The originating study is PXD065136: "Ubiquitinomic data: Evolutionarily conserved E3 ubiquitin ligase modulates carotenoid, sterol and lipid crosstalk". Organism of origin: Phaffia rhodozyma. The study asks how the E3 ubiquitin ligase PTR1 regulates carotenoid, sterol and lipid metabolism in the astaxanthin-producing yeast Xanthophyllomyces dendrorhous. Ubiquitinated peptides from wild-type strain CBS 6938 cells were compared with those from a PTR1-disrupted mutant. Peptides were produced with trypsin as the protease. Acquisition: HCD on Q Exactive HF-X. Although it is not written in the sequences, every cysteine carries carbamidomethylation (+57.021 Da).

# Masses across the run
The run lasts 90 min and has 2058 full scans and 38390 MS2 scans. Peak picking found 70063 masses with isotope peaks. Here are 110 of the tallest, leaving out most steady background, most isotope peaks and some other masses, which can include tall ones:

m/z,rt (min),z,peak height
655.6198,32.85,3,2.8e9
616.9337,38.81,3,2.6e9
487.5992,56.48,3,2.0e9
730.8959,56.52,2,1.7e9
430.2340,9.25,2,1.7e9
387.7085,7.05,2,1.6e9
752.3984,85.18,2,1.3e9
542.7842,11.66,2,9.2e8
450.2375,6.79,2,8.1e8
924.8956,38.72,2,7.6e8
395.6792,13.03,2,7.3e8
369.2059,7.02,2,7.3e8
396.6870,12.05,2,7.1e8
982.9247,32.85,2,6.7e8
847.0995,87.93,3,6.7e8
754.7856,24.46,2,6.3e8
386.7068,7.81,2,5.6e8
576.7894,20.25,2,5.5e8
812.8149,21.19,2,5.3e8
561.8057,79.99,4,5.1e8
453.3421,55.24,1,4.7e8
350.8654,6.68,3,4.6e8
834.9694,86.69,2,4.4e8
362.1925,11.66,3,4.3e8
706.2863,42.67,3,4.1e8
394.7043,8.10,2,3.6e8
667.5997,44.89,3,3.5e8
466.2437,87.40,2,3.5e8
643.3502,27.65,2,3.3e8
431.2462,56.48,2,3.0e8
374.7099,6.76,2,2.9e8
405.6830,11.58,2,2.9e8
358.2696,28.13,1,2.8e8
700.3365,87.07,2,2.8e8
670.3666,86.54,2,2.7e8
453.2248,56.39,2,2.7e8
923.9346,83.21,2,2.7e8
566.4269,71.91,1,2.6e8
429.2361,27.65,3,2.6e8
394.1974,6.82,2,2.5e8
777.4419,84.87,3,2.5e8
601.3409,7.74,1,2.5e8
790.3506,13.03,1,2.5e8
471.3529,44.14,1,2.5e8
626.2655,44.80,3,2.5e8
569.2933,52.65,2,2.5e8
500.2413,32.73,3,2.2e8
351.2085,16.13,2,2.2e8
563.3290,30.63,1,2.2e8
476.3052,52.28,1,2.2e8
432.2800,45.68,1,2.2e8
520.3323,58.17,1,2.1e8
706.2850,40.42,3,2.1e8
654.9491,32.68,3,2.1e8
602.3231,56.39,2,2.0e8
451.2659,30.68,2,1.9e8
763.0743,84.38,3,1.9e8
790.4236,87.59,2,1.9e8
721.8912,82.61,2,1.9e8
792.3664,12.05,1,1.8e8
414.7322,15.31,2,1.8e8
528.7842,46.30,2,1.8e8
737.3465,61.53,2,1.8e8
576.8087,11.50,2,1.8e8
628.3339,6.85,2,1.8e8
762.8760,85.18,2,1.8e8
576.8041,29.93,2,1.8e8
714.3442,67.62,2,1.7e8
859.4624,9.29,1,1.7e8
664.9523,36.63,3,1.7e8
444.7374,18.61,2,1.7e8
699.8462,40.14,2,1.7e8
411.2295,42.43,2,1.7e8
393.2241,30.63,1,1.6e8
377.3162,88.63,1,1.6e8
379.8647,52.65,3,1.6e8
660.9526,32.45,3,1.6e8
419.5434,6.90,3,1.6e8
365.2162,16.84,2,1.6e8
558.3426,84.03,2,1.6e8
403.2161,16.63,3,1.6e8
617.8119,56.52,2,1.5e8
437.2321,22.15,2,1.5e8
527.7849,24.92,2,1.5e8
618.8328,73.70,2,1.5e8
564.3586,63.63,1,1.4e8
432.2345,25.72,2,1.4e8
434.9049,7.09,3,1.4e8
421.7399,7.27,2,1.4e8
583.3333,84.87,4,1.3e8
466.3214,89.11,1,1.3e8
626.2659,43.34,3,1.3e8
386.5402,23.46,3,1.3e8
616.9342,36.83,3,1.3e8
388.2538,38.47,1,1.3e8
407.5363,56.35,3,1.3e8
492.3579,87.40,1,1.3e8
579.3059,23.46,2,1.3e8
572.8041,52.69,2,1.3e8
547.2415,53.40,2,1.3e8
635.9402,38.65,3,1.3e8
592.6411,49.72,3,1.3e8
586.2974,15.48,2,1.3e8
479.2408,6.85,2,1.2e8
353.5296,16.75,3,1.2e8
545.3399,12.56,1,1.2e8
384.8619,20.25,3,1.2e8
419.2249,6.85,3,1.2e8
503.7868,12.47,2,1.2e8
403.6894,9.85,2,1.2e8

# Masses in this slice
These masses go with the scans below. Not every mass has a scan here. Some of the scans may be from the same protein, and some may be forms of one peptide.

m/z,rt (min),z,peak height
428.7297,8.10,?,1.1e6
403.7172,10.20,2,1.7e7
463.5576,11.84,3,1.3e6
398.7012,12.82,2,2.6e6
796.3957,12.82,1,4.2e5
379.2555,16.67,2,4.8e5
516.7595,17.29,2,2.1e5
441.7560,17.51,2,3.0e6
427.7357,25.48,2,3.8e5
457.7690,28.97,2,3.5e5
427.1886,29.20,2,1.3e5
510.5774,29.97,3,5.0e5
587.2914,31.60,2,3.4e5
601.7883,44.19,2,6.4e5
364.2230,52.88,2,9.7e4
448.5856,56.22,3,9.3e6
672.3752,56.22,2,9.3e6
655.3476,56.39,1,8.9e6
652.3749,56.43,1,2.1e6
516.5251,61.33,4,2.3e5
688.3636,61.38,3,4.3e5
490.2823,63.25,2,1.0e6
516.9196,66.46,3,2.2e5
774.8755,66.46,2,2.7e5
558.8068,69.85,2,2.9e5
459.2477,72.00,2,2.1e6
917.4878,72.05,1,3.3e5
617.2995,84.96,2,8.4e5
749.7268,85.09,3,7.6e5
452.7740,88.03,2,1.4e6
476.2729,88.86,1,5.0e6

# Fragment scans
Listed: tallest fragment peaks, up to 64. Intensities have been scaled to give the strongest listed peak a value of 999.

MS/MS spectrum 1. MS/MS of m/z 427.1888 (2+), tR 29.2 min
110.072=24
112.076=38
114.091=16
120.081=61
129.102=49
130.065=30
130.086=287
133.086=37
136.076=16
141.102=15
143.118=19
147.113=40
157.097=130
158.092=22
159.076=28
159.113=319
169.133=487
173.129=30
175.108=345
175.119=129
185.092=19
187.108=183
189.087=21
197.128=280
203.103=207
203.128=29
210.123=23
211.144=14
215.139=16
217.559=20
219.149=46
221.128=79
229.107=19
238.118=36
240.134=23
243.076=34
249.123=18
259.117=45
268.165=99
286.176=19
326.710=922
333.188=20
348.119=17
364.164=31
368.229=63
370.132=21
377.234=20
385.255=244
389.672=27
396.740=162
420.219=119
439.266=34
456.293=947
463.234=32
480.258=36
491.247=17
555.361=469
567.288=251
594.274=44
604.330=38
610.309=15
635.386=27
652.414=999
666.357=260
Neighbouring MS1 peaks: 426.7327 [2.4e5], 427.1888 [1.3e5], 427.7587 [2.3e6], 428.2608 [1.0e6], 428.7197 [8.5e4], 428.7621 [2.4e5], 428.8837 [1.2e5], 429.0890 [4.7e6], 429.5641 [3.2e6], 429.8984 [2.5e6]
Ion assignments: 130.086: y(1)-17, 187.108: y(2)-17, 129.102: y(1)-18, 147.113: y(1), 463.234: y(4), 364.164: y(3)
Shortlist:
- GWM(ox)VCGK, probability 65%
- GW(ox)MVCGK, probability 25%
Localization is not certain.
Source protein: 26S proteasome regulatory complex, subunit RPN3/PSMD3 (A0A0F7SJM0, Phaffia rhodozyma)
Likely also present: SVVFSGTR (2+, m/z 426.73): 175.119: y(1), 286.176: b(3), 333.188: y(3), 420.219: y(4), 567.288: y(5), 666.357: y(6)

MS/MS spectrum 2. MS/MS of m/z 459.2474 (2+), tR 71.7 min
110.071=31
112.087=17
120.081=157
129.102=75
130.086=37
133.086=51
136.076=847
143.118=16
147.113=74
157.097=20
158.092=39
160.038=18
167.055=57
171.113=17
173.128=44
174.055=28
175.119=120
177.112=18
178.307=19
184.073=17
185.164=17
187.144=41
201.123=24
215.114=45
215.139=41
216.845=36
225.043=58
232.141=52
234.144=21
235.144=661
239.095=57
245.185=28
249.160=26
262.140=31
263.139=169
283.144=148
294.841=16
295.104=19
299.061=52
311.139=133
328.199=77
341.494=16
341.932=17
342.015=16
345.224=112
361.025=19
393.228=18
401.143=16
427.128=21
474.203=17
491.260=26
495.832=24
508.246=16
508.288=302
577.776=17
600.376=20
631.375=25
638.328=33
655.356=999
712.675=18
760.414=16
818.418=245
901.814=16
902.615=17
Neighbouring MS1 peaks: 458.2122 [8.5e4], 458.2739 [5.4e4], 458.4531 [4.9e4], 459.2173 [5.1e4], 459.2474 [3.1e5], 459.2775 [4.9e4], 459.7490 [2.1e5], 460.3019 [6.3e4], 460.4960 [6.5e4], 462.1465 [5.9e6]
Ion assignments: 655.356: y(5), 136.076: immonium Y, 235.144: a(2), 508.288: y(4), 818.418: y(6), 263.139: b(2), 120.081: immonium F, 283.144: internal YF-28, 311.139: internal YF, 175.119: y(1), 345.224: y(3), 328.199: y(3)-17, 232.141: y(2), 215.114: y(2)-17, 158.092: y(1)-17, 638.328: y(5)-17, 491.260: y(4)-17, 112.087: immonium R-17, 474.203: internal YFY, 171.113: internal LG, 143.118: internal LG-28
Shortlist:
- VYFYLGR, probability 99%
Source protein: 26S proteasome regulatory complex, subunit RPN3/PSMD3 (A0A0F7SJM0, Phaffia rhodozyma)

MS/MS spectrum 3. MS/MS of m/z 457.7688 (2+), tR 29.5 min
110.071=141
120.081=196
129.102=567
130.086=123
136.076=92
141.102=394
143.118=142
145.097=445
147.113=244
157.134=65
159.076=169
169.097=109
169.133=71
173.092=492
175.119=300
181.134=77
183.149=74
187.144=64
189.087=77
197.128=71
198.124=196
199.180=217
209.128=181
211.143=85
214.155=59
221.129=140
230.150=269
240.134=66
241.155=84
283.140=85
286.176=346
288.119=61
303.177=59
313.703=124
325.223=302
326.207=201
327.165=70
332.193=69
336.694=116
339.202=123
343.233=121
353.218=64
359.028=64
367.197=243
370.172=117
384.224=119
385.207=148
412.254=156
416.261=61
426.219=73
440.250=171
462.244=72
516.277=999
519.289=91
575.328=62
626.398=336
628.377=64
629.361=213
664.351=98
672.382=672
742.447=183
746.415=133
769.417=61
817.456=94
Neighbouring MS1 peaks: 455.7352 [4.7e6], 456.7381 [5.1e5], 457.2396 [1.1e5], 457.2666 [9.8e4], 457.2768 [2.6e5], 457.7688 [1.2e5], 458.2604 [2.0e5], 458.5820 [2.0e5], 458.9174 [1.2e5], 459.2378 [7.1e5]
Ion assignments: 516.277: y(5), 129.102: y(1)-18, 173.092: b(2), 145.097: a(2), 286.176: b(3), 147.113: y(1), 629.361: y(6), 742.447: y(7), 130.086: y(1)-17, 370.172: internal PSGQ, 332.193: y(3)
Shortlist:
- TALIPSGQK, probability 99%
Source protein: Magnesium transporter NIPA (A0A0F7SQA2, Phaffia rhodozyma)

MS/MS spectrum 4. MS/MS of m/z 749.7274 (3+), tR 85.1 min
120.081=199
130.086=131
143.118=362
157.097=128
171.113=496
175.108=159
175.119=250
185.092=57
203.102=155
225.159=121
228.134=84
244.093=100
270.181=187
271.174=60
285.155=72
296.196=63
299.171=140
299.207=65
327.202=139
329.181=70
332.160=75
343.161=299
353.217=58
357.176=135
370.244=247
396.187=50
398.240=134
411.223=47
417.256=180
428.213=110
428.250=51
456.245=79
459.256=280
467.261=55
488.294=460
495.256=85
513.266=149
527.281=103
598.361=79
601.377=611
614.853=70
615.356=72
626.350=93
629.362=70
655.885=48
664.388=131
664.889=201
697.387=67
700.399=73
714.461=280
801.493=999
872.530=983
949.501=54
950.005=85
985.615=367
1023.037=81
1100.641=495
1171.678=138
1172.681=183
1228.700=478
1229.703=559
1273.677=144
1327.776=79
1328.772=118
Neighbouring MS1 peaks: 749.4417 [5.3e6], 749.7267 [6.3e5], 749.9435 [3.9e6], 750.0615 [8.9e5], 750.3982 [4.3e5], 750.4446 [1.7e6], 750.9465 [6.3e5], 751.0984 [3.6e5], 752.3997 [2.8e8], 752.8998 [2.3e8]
Ion assignments: 459.256: y(4), 120.081: immonium F, 175.108: a(2), 203.102: b(2), 1273.677: y(12), 130.086: y(1)-17, 950.005: y(18)^2+ isotope, 1023.037: y(19)^2+, 332.160: b(3)-18, 700.399: y(7), 629.362: y(6), 185.092: b(2)-18, 949.501: y(18)^2+
Shortlist:
- TTFSSLLSHPAYIEAGLPQSK, probability 90%
Source protein: tRNA-splicing endonuclease subunit Sen15 (A0A0F7SG19, Phaffia rhodozyma)

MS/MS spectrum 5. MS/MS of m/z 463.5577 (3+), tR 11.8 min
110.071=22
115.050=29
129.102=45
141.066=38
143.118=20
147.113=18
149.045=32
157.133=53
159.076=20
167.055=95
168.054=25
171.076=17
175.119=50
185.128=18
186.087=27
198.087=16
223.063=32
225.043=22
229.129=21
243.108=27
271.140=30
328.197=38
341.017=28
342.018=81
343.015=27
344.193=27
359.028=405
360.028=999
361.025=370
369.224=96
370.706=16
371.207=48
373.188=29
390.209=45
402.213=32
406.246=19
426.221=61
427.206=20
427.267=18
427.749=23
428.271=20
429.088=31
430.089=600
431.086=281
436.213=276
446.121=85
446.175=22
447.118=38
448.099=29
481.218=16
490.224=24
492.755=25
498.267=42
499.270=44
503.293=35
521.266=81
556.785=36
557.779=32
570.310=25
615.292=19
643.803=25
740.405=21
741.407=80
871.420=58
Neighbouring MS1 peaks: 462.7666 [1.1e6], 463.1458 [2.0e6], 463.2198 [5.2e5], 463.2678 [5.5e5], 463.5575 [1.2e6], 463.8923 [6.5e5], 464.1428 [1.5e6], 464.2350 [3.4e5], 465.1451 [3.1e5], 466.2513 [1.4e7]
Ion assignments: no assignments
Shortlist: no confident match

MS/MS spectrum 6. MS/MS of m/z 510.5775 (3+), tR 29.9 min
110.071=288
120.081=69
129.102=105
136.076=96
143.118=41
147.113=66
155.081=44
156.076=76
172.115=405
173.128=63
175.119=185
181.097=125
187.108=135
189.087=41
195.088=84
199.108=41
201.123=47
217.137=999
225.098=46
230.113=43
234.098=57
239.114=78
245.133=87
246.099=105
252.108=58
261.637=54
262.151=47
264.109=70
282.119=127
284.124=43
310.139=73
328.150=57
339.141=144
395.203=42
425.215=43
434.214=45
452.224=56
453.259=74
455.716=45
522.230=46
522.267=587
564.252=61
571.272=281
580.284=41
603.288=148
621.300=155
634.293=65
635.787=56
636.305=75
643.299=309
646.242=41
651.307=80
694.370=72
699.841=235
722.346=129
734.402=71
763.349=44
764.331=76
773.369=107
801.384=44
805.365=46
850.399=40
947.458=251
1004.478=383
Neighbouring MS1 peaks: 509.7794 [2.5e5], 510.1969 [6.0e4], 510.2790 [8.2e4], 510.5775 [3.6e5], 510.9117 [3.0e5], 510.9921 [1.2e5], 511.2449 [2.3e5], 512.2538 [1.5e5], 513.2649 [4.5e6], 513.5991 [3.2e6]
Ion assignments: 217.137: a(2), 522.267: y(4), 1004.478: y(9), 643.299: y(12)^2+, 110.071: immonium H, 571.272: y(10)^2+, 947.458: y(8), 699.841: y(13)^2+, 175.119: y(1), 339.141: internal GSHG, 722.346: y(6), 282.119: internal GSH, 136.076: immonium Y, 245.133: b(2), 195.088: internal HG, 651.307: y(5), 264.109: internal GSH-18, 261.637: y(4)^2+, 262.151: y(2), 225.098: internal SH, 155.081: internal GP, 425.215: y(3), 395.203: internal IGSH, 850.399: y(7)
Shortlist:
- MIGSHGPQAEPYSR, probability 99%
Source protein: Rho GDP-dissociation inhibitor (A0A0F7SX49, Phaffia rhodozyma)
Likely also present: HNLSQTAQSYHHANFER (4+, m/z 510.74): 252.108: b(2), 452.224: b(4), 580.284: b(5), 636.305: y(5), 773.369: y(6)

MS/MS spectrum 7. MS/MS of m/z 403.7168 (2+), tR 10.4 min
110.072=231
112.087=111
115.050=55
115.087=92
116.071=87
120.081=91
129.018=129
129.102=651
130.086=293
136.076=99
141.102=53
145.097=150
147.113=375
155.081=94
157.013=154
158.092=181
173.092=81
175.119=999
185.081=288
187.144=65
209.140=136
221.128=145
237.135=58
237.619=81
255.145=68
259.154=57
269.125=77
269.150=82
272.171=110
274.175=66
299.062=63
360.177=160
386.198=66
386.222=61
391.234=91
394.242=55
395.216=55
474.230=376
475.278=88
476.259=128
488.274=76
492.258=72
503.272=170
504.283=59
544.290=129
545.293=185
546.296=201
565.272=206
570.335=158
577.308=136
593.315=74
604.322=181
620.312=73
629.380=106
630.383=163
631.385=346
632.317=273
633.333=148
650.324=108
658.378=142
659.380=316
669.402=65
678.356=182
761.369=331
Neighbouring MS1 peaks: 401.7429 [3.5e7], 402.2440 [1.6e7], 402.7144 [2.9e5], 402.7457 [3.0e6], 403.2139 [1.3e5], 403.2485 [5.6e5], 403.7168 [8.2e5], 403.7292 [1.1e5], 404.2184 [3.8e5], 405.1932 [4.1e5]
Ion assignments: no assignments
Shortlist: no confident match

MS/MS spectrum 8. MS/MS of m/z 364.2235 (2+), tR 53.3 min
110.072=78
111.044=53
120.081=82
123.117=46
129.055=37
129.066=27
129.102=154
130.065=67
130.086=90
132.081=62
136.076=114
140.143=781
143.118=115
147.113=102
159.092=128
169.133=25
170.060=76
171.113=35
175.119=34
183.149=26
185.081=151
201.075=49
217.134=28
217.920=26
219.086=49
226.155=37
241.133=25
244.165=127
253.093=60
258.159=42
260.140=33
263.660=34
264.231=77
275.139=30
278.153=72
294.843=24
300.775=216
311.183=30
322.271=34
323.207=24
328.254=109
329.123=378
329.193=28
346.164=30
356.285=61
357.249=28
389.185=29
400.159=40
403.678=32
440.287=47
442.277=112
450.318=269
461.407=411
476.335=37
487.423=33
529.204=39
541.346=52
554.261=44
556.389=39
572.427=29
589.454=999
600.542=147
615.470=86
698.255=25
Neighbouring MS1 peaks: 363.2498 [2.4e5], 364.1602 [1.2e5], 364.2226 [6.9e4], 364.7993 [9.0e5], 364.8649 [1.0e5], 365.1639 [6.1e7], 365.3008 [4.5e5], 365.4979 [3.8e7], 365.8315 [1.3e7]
Ion assignments: no assignments
Shortlist: unassigned

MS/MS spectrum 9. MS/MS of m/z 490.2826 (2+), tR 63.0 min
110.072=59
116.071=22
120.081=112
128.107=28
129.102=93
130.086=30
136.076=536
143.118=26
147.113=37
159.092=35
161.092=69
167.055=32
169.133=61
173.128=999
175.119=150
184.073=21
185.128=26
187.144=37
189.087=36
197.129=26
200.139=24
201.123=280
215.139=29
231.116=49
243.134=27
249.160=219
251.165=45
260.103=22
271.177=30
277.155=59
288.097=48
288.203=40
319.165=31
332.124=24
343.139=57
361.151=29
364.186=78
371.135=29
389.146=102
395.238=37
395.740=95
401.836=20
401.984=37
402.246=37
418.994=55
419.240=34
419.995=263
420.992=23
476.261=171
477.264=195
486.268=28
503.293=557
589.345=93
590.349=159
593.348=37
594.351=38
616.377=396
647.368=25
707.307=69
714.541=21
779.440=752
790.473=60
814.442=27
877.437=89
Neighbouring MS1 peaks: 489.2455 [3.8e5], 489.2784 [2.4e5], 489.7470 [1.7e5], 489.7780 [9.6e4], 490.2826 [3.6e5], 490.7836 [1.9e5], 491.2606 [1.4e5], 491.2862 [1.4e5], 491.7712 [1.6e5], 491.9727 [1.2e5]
Ion assignments: 173.128: a(2), 779.440: y(6), 503.293: y(4), 136.076: immonium Y, 616.377: y(5), 201.123: b(2), 249.160: internal LY-28, 175.119: y(1), 364.186: b(3), 277.155: internal LY, 288.203: y(2), 402.246: y(3), 187.144: internal IT-28, 271.177: y(2)-17, 215.139: internal IT, 486.268: y(4)-17, 197.129: internal IT-18
Shortlist:
- SLYITNLR, probability 95%
Source protein: RNA recognition motif domain (A0A0F7SPE8, Phaffia rhodozyma)

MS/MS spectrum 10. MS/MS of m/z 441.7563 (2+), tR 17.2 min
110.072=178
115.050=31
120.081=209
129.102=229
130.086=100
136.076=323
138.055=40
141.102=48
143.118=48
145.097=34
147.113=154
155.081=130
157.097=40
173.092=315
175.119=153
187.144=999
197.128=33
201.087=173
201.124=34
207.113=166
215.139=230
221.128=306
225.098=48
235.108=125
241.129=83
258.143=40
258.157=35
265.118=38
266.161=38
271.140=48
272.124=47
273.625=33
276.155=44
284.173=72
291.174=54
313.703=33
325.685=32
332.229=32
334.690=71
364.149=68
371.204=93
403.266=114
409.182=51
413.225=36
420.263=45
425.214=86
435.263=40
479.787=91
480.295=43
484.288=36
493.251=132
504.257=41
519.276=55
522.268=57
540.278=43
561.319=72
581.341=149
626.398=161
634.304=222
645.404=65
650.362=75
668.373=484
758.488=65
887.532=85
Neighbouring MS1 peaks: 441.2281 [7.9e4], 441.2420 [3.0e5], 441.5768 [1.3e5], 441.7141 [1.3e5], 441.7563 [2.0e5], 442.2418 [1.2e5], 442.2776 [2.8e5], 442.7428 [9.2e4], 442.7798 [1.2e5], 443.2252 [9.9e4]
Ion assignments: 187.144: a(2), 668.373: y(6), 215.139: b(2), 129.102: y(1)-18, 110.072: immonium H, 147.113: y(1), 581.341: y(5), 130.086: y(1)-17, 371.204: y(3), 650.362: y(6)-18, 284.173: y(2), 334.690: y(6)^2+, 291.174: y(5)^2+, 266.161: y(2)-18, 484.288: y(4), 197.128: b(2)-18, 325.685: y(6)-18^2+
Shortlist:
- TISPLSHK, probability 99%
Source protein: Pre-rRNA-processing protein IPI3 (A0A0F7SJ80, Phaffia rhodozyma)

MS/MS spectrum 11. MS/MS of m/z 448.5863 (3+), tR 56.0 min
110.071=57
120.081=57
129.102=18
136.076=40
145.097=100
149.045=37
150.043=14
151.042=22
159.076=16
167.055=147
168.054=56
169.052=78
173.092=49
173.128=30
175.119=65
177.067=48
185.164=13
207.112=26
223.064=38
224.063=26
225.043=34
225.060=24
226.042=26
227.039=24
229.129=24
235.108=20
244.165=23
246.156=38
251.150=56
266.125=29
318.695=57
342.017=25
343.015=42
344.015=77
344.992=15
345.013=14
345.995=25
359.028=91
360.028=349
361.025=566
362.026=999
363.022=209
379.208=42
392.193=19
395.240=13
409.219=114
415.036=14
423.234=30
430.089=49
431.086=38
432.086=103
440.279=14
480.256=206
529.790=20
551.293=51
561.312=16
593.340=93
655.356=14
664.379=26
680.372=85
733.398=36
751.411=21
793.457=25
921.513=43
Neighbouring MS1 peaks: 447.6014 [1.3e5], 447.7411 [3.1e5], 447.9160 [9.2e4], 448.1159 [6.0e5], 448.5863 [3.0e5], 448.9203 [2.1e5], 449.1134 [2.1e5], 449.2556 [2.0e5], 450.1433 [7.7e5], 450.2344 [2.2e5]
Ion assignments: 480.256: y(4), 409.219: y(3), 145.097: a(2), 593.340: y(5), 680.372: y(6), 175.119: y(1), 110.071: immonium H, 551.293: b(5), 173.092: b(2), 921.513: y(8), 379.208: internal LHQ, 136.076: immonium Y, 246.156: y(2), 733.398: b(7)-18, 423.234: b(4), 664.379: b(6), 793.457: y(7), 229.129: y(2)-17, 751.411: b(7), 529.790: y(9)^2+, 392.193: y(3)-17, 395.240: a(4)
Shortlist:
- TALHQISLAYAR, probability 99%
Source protein: 26S proteasome regulatory complex, subunit RPN3/PSMD3 (A0A0F7SJM0, Phaffia rhodozyma)

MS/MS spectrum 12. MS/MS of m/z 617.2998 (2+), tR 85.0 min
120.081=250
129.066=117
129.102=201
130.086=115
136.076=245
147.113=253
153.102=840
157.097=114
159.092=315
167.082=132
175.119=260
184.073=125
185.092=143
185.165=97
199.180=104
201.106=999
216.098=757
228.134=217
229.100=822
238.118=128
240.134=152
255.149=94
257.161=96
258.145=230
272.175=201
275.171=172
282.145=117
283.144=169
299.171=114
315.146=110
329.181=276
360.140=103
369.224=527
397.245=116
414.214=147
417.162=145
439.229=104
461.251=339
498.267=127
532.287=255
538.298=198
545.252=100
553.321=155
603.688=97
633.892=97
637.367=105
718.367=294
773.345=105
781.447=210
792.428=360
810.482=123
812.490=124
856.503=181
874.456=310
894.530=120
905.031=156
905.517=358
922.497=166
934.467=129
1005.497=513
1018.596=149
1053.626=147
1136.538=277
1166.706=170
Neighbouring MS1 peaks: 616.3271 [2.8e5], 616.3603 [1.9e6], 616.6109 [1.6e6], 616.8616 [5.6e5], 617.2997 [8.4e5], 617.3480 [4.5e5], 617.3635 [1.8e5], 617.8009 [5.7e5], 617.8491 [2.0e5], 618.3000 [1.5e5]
Ion assignments: 201.106: a(2), 229.100: b(2), 1005.497: y(8), 461.251: y(3), 159.092: immonium W, 874.456: y(7), 718.367: y(5), 1136.538: y(9), 532.287: y(4), 147.113: y(1), 258.145: y(2)-17, 129.102: y(1)-18, 275.171: y(2), 414.214: internal GVWA, 417.162: b(4), 130.086: y(1)-17, 773.345: b(7), 360.140: b(3), 257.161: y(2)-18
Shortlist:
- PMMGVWAWQK, probability 99%
Source protein: Pre-rRNA-processing protein IPI3 (A0A0F7SJ80, Phaffia rhodozyma)

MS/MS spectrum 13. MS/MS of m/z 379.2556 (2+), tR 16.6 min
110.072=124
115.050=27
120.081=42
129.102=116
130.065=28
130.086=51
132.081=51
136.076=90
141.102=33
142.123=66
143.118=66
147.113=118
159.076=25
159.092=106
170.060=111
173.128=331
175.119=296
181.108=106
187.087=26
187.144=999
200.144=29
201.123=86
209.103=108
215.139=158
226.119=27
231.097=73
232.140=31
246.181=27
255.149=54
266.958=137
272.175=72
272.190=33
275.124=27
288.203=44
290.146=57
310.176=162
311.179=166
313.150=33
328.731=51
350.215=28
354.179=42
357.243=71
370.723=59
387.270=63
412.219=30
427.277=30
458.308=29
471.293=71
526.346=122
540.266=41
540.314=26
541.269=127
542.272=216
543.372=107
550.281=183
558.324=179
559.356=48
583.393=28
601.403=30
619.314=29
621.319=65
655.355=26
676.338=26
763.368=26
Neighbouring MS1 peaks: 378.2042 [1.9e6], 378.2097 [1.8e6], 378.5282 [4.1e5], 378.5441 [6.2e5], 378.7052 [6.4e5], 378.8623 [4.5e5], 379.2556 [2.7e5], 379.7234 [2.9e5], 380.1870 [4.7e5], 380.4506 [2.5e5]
Ion assignments: no assignments
Shortlist: no confident match

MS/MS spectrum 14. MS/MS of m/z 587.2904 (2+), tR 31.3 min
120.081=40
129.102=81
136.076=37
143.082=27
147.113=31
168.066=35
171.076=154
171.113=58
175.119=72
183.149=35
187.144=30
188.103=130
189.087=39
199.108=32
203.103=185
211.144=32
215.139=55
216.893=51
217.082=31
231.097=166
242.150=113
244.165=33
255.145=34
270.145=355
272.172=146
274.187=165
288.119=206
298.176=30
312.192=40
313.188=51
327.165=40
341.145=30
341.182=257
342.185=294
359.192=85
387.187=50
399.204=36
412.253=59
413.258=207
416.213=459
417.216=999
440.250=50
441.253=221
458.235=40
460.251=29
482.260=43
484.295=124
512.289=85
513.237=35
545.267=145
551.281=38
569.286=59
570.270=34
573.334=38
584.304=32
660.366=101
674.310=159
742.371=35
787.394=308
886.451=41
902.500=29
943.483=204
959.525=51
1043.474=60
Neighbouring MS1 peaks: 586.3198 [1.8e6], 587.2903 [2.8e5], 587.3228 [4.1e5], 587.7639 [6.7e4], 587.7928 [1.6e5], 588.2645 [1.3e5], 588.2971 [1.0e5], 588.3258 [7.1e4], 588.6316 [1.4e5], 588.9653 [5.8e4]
Ion assignments: 787.394: y(7), 288.119: b(3), 943.483: y(9), 203.103: a(2), 231.097: b(2), 674.310: y(6), 272.172: y(2), 545.267: y(5), 359.192: a(4), 175.119: y(1), 387.187: b(4), 482.260: b(5)-18, 458.235: y(4), 255.145: y(2)-17
Shortlist:
- TEGVLESGEPR, probability 99%
Source protein: 26S proteasome regulatory complex, subunit RPN3/PSMD3 (A0A0F7SJM0, Phaffia rhodozyma)

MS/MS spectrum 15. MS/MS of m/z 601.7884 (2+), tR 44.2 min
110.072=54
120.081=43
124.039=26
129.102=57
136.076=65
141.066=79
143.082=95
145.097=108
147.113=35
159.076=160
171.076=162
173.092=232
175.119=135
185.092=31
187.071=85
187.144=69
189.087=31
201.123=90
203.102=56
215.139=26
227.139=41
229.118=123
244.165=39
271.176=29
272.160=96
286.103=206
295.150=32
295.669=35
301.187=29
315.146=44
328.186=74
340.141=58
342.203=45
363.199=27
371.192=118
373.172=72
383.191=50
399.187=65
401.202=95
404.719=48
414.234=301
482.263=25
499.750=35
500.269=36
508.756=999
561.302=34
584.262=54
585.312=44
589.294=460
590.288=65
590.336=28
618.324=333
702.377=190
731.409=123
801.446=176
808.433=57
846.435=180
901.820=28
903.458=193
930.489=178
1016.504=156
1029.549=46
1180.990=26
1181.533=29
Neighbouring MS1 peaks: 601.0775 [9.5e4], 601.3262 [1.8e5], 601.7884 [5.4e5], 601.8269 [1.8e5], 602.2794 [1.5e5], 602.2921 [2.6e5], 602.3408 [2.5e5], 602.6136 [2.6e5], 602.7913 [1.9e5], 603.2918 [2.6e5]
Ion assignments: no assignments
Shortlist: unidentified
Some peaks fit a peptide that may have been co-isolated: TAVEVIPETSR (2+, m/z 601.32): 173.092: b(2), 175.119: y(1), 272.160: b(3), 363.199: y(3), 401.202: b(4), 500.269: b(5), 589.294: y(5), 702.377: y(6), 801.446: y(7), 930.489: y(8)

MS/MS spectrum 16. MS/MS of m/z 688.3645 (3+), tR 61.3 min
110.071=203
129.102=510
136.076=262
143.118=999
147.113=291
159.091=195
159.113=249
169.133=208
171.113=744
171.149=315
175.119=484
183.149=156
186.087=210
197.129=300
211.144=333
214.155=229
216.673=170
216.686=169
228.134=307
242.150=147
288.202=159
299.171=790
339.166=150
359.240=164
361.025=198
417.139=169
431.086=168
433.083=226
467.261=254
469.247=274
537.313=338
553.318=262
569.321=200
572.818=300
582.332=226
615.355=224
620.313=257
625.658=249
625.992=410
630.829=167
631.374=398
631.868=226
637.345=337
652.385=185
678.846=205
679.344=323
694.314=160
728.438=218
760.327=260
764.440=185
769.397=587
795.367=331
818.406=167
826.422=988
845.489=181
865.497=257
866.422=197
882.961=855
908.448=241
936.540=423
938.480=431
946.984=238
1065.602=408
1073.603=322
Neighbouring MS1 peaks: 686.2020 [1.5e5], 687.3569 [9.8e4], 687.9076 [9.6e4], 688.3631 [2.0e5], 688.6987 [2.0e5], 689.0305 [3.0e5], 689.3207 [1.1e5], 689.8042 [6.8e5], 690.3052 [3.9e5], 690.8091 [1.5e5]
Ion assignments: 143.118: a(2), 826.422: y(14)^2+, 882.961: y(15)^2+, 299.171: b(3), 171.113: b(2), 769.397: y(13)^2+, 175.119: y(1), 938.480: y(16)-17^2+, 936.540: y(8), 637.345: y(11)^2+, 679.344: y(12)-17^2+, 1073.603: y(9), 228.134: internal VQ, 572.818: y(10)^2+, 136.076: immonium Y, 865.497: y(7), 946.984: y(16)^2+, 214.155: internal QL-28, 615.355: y(5), 728.438: y(6), 110.071: immonium H, 359.240: y(3), 288.202: y(2), 242.150: internal QL
Shortlist:
- AVQLNYTEAHAHLQQAIR, probability 99%
Source protein: 26S proteasome regulatory complex, subunit RPN3/PSMD3 (A0A0F7SJM0, Phaffia rhodozyma)

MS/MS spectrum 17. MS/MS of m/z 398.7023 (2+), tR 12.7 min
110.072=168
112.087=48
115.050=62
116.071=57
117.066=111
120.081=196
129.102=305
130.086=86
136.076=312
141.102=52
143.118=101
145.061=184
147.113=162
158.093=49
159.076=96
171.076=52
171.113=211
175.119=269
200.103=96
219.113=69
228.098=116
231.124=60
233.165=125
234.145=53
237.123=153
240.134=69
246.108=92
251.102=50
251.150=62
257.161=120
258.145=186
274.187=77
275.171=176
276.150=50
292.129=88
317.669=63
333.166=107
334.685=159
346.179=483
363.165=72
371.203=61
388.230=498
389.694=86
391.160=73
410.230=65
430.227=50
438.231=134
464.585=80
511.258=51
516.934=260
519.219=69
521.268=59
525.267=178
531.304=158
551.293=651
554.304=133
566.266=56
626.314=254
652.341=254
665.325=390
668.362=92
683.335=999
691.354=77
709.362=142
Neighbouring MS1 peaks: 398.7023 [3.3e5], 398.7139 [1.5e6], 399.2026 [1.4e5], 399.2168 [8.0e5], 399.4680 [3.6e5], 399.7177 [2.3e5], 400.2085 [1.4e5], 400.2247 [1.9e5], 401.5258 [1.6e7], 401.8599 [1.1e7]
Ion assignments: 551.293: y(4), 388.230: y(3), 346.179: y(6)-18^2+, 136.076: immonium Y, 175.119: y(1), 652.341: y(5), 145.061: b(2), 709.362: y(6), 257.161: y(2)-17, 228.098: b(3)-18, 117.066: a(2), 246.108: b(3), 389.694: precursor-18^2+, 274.187: y(2), 691.354: y(6)-18, 391.160: b(4)-18, 317.669: y(5)-18^2+, 371.203: y(3)-17, 276.150: y(4)^2+, 158.093: y(1)-17, 112.087: immonium R-17
Shortlist:
- SGTYNVR, probability 99%
Source protein: Rho GDP-dissociation inhibitor (A0A0F7SX49, Phaffia rhodozyma)
Likely also present: IGTSYQK (2+, m/z 398.71): 147.113: y(1), 171.113: b(2), 275.171: y(2), 438.231: y(3), 525.267: y(4), 626.314: y(5), 683.335: y(6)

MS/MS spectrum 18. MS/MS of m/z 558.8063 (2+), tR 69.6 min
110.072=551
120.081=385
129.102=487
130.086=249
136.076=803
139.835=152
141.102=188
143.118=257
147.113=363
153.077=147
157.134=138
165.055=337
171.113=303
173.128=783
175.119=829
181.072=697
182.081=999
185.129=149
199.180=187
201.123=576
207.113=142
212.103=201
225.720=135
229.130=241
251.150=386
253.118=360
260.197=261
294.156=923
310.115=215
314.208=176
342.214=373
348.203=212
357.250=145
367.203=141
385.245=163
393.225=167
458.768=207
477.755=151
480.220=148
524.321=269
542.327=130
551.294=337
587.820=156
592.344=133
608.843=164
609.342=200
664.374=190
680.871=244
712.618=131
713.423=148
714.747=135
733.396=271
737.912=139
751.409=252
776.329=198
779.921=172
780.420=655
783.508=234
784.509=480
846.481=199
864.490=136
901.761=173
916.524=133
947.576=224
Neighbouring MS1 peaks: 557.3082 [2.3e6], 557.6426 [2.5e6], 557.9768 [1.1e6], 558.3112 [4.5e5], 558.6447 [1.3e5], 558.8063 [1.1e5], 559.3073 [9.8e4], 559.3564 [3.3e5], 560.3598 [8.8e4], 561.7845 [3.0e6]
Compared with scan 11, the neutral mass is about 227.14 Da lighter. The peaks in common include that scan's b(5), b(6) and b(7). Shifted by that mass: that scan's y(3) to 182.081 (y(1) here), y(4) to 253.118 (y(2) here).
Ion assignments: 182.081: y(1), 136.076: immonium Y, 110.072: immonium H, 253.118: y(2), 551.294: b(5), 733.396: b(7)-18, 751.409: b(7), 846.481: b(8)-18, 664.374: b(6), 314.208: internal ISL, 385.245: internal ISLA, 367.203: b(7)-18^2+, 864.490: b(8)
Shortlist:
- TALHQISLAY, probability 99%
Source protein: 26S proteasome regulatory complex, subunit RPN3/PSMD3 (A0A0F7SJM0, Phaffia rhodozyma)

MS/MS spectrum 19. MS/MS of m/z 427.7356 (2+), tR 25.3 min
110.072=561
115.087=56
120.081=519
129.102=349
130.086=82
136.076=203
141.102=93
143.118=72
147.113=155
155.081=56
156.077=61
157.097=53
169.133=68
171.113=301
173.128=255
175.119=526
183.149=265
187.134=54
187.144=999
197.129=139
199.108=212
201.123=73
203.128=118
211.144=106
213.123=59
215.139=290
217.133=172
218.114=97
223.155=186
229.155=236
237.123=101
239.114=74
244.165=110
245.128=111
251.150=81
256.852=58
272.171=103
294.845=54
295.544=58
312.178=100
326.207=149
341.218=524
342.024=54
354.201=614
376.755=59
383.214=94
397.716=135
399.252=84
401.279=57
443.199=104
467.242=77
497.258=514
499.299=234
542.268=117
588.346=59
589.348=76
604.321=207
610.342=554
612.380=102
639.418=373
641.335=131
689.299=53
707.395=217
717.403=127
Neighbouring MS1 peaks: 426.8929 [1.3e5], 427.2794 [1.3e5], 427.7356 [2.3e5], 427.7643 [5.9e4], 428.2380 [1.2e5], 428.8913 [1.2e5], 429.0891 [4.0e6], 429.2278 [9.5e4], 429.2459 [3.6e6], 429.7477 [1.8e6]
Ion assignments: 354.201: y(6)^2+, 110.072: immonium H, 610.342: y(5), 175.119: y(1), 120.081: immonium F, 497.258: y(4), 707.395: y(6), 217.133: a(2), 245.128: b(2), 312.178: y(2), 383.214: y(3)
Shortlist:
- FPLNAHR, probability 99%
Source protein: 26S proteasome regulatory complex, subunit RPN3/PSMD3 (A0A0F7SJM0, Phaffia rhodozyma)

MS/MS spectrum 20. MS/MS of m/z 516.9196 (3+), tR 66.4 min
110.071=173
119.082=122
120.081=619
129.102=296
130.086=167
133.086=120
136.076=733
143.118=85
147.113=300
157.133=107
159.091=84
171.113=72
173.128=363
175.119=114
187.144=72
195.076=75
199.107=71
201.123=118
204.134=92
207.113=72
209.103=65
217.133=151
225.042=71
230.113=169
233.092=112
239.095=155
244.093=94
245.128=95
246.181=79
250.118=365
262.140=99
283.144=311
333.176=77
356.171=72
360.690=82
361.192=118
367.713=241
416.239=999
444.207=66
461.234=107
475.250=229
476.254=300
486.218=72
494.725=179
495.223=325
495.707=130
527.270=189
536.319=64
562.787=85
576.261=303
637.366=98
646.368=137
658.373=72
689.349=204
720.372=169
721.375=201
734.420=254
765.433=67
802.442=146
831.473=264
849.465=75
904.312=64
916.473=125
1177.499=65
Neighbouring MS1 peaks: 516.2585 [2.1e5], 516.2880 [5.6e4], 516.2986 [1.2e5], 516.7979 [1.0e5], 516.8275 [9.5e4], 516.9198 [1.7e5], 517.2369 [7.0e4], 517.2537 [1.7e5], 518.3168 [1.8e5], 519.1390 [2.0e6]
Ion assignments: 136.076: immonium Y, 120.081: immonium F, 250.118: a(2), 576.261: y(5), 147.113: y(1), 129.102: y(1)-18, 689.349: y(6), 527.270: y(9)^2+, 110.071: immonium H, 130.086: y(1)-17, 916.473: y(8), 461.234: y(4), 262.140: y(2), 562.787: y(10)^2+, 333.176: y(3), 356.171: internal FAH, 444.207: y(4)-17
Shortlist:
- NYFAHNLLDQADK, probability 99%
Source protein: 26S proteasome regulatory complex, subunit RPN3/PSMD3 (A0A0F7SJM0, Phaffia rhodozyma)
Likely also present: TVPPTFTLR (2+, m/z 516.30): 175.119: y(1), 201.123: b(2), 536.319: y(4), 637.366: y(5), 734.420: y(6), 831.473: y(7)

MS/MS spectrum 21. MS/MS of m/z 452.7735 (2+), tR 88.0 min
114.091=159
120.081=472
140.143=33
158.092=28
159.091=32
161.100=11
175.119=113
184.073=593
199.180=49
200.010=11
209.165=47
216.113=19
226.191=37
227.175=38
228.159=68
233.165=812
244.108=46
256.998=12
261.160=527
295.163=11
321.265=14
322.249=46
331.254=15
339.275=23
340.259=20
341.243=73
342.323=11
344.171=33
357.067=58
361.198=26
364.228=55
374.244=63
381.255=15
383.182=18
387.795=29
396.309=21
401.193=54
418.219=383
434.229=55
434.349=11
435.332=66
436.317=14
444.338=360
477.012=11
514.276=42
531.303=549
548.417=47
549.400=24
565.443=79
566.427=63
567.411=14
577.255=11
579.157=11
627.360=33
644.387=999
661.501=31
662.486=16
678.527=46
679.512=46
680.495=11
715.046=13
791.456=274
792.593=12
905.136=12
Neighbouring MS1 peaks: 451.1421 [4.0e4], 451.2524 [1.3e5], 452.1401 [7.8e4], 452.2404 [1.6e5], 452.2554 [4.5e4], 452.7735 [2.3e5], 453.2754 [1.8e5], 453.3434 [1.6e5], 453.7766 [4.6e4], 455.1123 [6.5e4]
Ion assignments: 644.387: y(5), 233.165: a(2), 531.303: y(4), 261.160: b(2), 120.081: immonium F, 418.219: y(3), 791.456: y(6), 175.119: y(1), 374.244: b(3), 401.193: y(3)-17, 199.180: internal LL-28, 244.108: internal GW, 514.276: y(4)-17, 227.175: internal LL, 344.171: y(2)-17, 627.360: y(5)-17, 159.091: immonium W, 158.092: y(1)-17, 361.198: y(2), 216.113: internal GW-28
Shortlist:
- LFLLGWR, probability 99%
Source protein: tRNA-splicing endonuclease subunit Sen15 (A0A0F7SG19, Phaffia rhodozyma)

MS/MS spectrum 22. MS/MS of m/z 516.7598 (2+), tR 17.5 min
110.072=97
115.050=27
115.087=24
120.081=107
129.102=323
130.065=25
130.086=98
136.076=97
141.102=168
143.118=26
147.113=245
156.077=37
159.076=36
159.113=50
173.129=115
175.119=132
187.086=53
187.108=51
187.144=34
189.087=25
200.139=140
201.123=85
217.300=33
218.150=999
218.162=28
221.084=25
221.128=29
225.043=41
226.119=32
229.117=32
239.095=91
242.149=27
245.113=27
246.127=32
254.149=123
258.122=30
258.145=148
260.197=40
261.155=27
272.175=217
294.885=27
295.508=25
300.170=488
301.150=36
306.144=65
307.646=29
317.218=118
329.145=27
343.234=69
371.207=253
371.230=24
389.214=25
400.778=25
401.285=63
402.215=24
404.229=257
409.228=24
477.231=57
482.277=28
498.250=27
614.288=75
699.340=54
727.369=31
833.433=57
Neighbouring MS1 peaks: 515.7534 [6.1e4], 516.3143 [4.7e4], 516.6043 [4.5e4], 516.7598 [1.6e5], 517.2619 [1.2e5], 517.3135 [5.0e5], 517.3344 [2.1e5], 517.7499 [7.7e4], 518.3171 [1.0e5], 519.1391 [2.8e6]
Ion assignments: no assignments
Shortlist: not identified

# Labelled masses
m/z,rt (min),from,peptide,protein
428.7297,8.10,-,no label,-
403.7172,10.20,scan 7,no label,-
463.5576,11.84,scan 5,no label,-
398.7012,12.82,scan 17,SGTYNVR,Rho GDP-dissociation inhibitor (A0A0F7SX49)
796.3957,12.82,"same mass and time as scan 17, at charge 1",SGTYNVR,Rho GDP-dissociation inhibitor (A0A0F7SX49)
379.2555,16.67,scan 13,no label,-
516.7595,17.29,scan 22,no label,-
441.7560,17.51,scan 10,TISPLSHK,Pre-rRNA-processing protein IPI3 (A0A0F7SJ80)
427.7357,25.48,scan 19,FPLNAHR,"26S proteasome regulatory complex, subunit RPN3/PSMD3 (A0A0F7SJM0)"
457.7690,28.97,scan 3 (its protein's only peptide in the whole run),TALIPSGQK,Magnesium transporter NIPA (A0A0F7SQA2) (rests on one peptide)
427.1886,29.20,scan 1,GWM(ox)VCGK (site uncertain),"26S proteasome regulatory complex, subunit RPN3/PSMD3 (A0A0F7SJM0)"
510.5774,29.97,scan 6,MIGSHGPQAEPYSR,Rho GDP-dissociation inhibitor (A0A0F7SX49)
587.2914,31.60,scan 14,TEGVLESGEPR,"26S proteasome regulatory complex, subunit RPN3/PSMD3 (A0A0F7SJM0)"
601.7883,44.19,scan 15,no label,-
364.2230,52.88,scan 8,no label,-
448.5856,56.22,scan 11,TALHQISLAYAR,"26S proteasome regulatory complex, subunit RPN3/PSMD3 (A0A0F7SJM0)"
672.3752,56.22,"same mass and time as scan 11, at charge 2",TALHQISLAYAR,"26S proteasome regulatory complex, subunit RPN3/PSMD3 (A0A0F7SJM0)"
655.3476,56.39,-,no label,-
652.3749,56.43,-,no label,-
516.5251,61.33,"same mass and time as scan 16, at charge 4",AVQLNYTEAHAHLQQAIR,"26S proteasome regulatory complex, subunit RPN3/PSMD3 (A0A0F7SJM0)"
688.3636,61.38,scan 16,AVQLNYTEAHAHLQQAIR,"26S proteasome regulatory complex, subunit RPN3/PSMD3 (A0A0F7SJM0)"
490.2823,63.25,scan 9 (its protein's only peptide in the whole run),SLYITNLR,RNA recognition motif domain (A0A0F7SPE8) (rests on one peptide)
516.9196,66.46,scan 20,NYFAHNLLDQADK,"26S proteasome regulatory complex, subunit RPN3/PSMD3 (A0A0F7SJM0)"
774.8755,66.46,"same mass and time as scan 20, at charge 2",NYFAHNLLDQADK,"26S proteasome regulatory complex, subunit RPN3/PSMD3 (A0A0F7SJM0)"
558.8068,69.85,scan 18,TALHQISLAY,"26S proteasome regulatory complex, subunit RPN3/PSMD3 (A0A0F7SJM0)"
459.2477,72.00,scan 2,VYFYLGR,"26S proteasome regulatory complex, subunit RPN3/PSMD3 (A0A0F7SJM0)"
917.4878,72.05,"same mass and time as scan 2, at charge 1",VYFYLGR,"26S proteasome regulatory complex, subunit RPN3/PSMD3 (A0A0F7SJM0)"
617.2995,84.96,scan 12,PMMGVWAWQK,Pre-rRNA-processing protein IPI3 (A0A0F7SJ80)
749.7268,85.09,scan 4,TTFSSLLSHPAYIEAGLPQSK,tRNA-splicing endonuclease subunit Sen15 (A0A0F7SG19)
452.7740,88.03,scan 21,LFLLGWR,tRNA-splicing endonuclease subunit Sen15 (A0A0F7SG19)
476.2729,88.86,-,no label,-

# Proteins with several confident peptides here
- Scans 1, 2, 11, 14, 16, 18, 19 and 20: 8 peptides of 26S proteasome regulatory complex, subunit RPN3/PSMD3 (A0A0F7SJM0, Phaffia rhodozyma). These scans cover residues 202-208, 249-261, 289-306, 398-409, 451-468 and 491-497 of its 531 residues.
- Scans 4 and 21: 2 peptides of tRNA-splicing endonuclease subunit Sen15 (A0A0F7SG19, Phaffia rhodozyma). These scans cover residues 76-82 and 107-127 of its 170 residues.
- Scans 6 and 17: 2 peptides of Rho GDP-dissociation inhibitor (A0A0F7SX49, Phaffia rhodozyma). These scans cover residues 121-134 and 149-155 of its 179 residues.
- Scans 10 and 12: 2 peptides of Pre-rRNA-processing protein IPI3 (A0A0F7SJ80, Phaffia rhodozyma). These scans cover residues 67-76 and 345-352 of its 539 residues.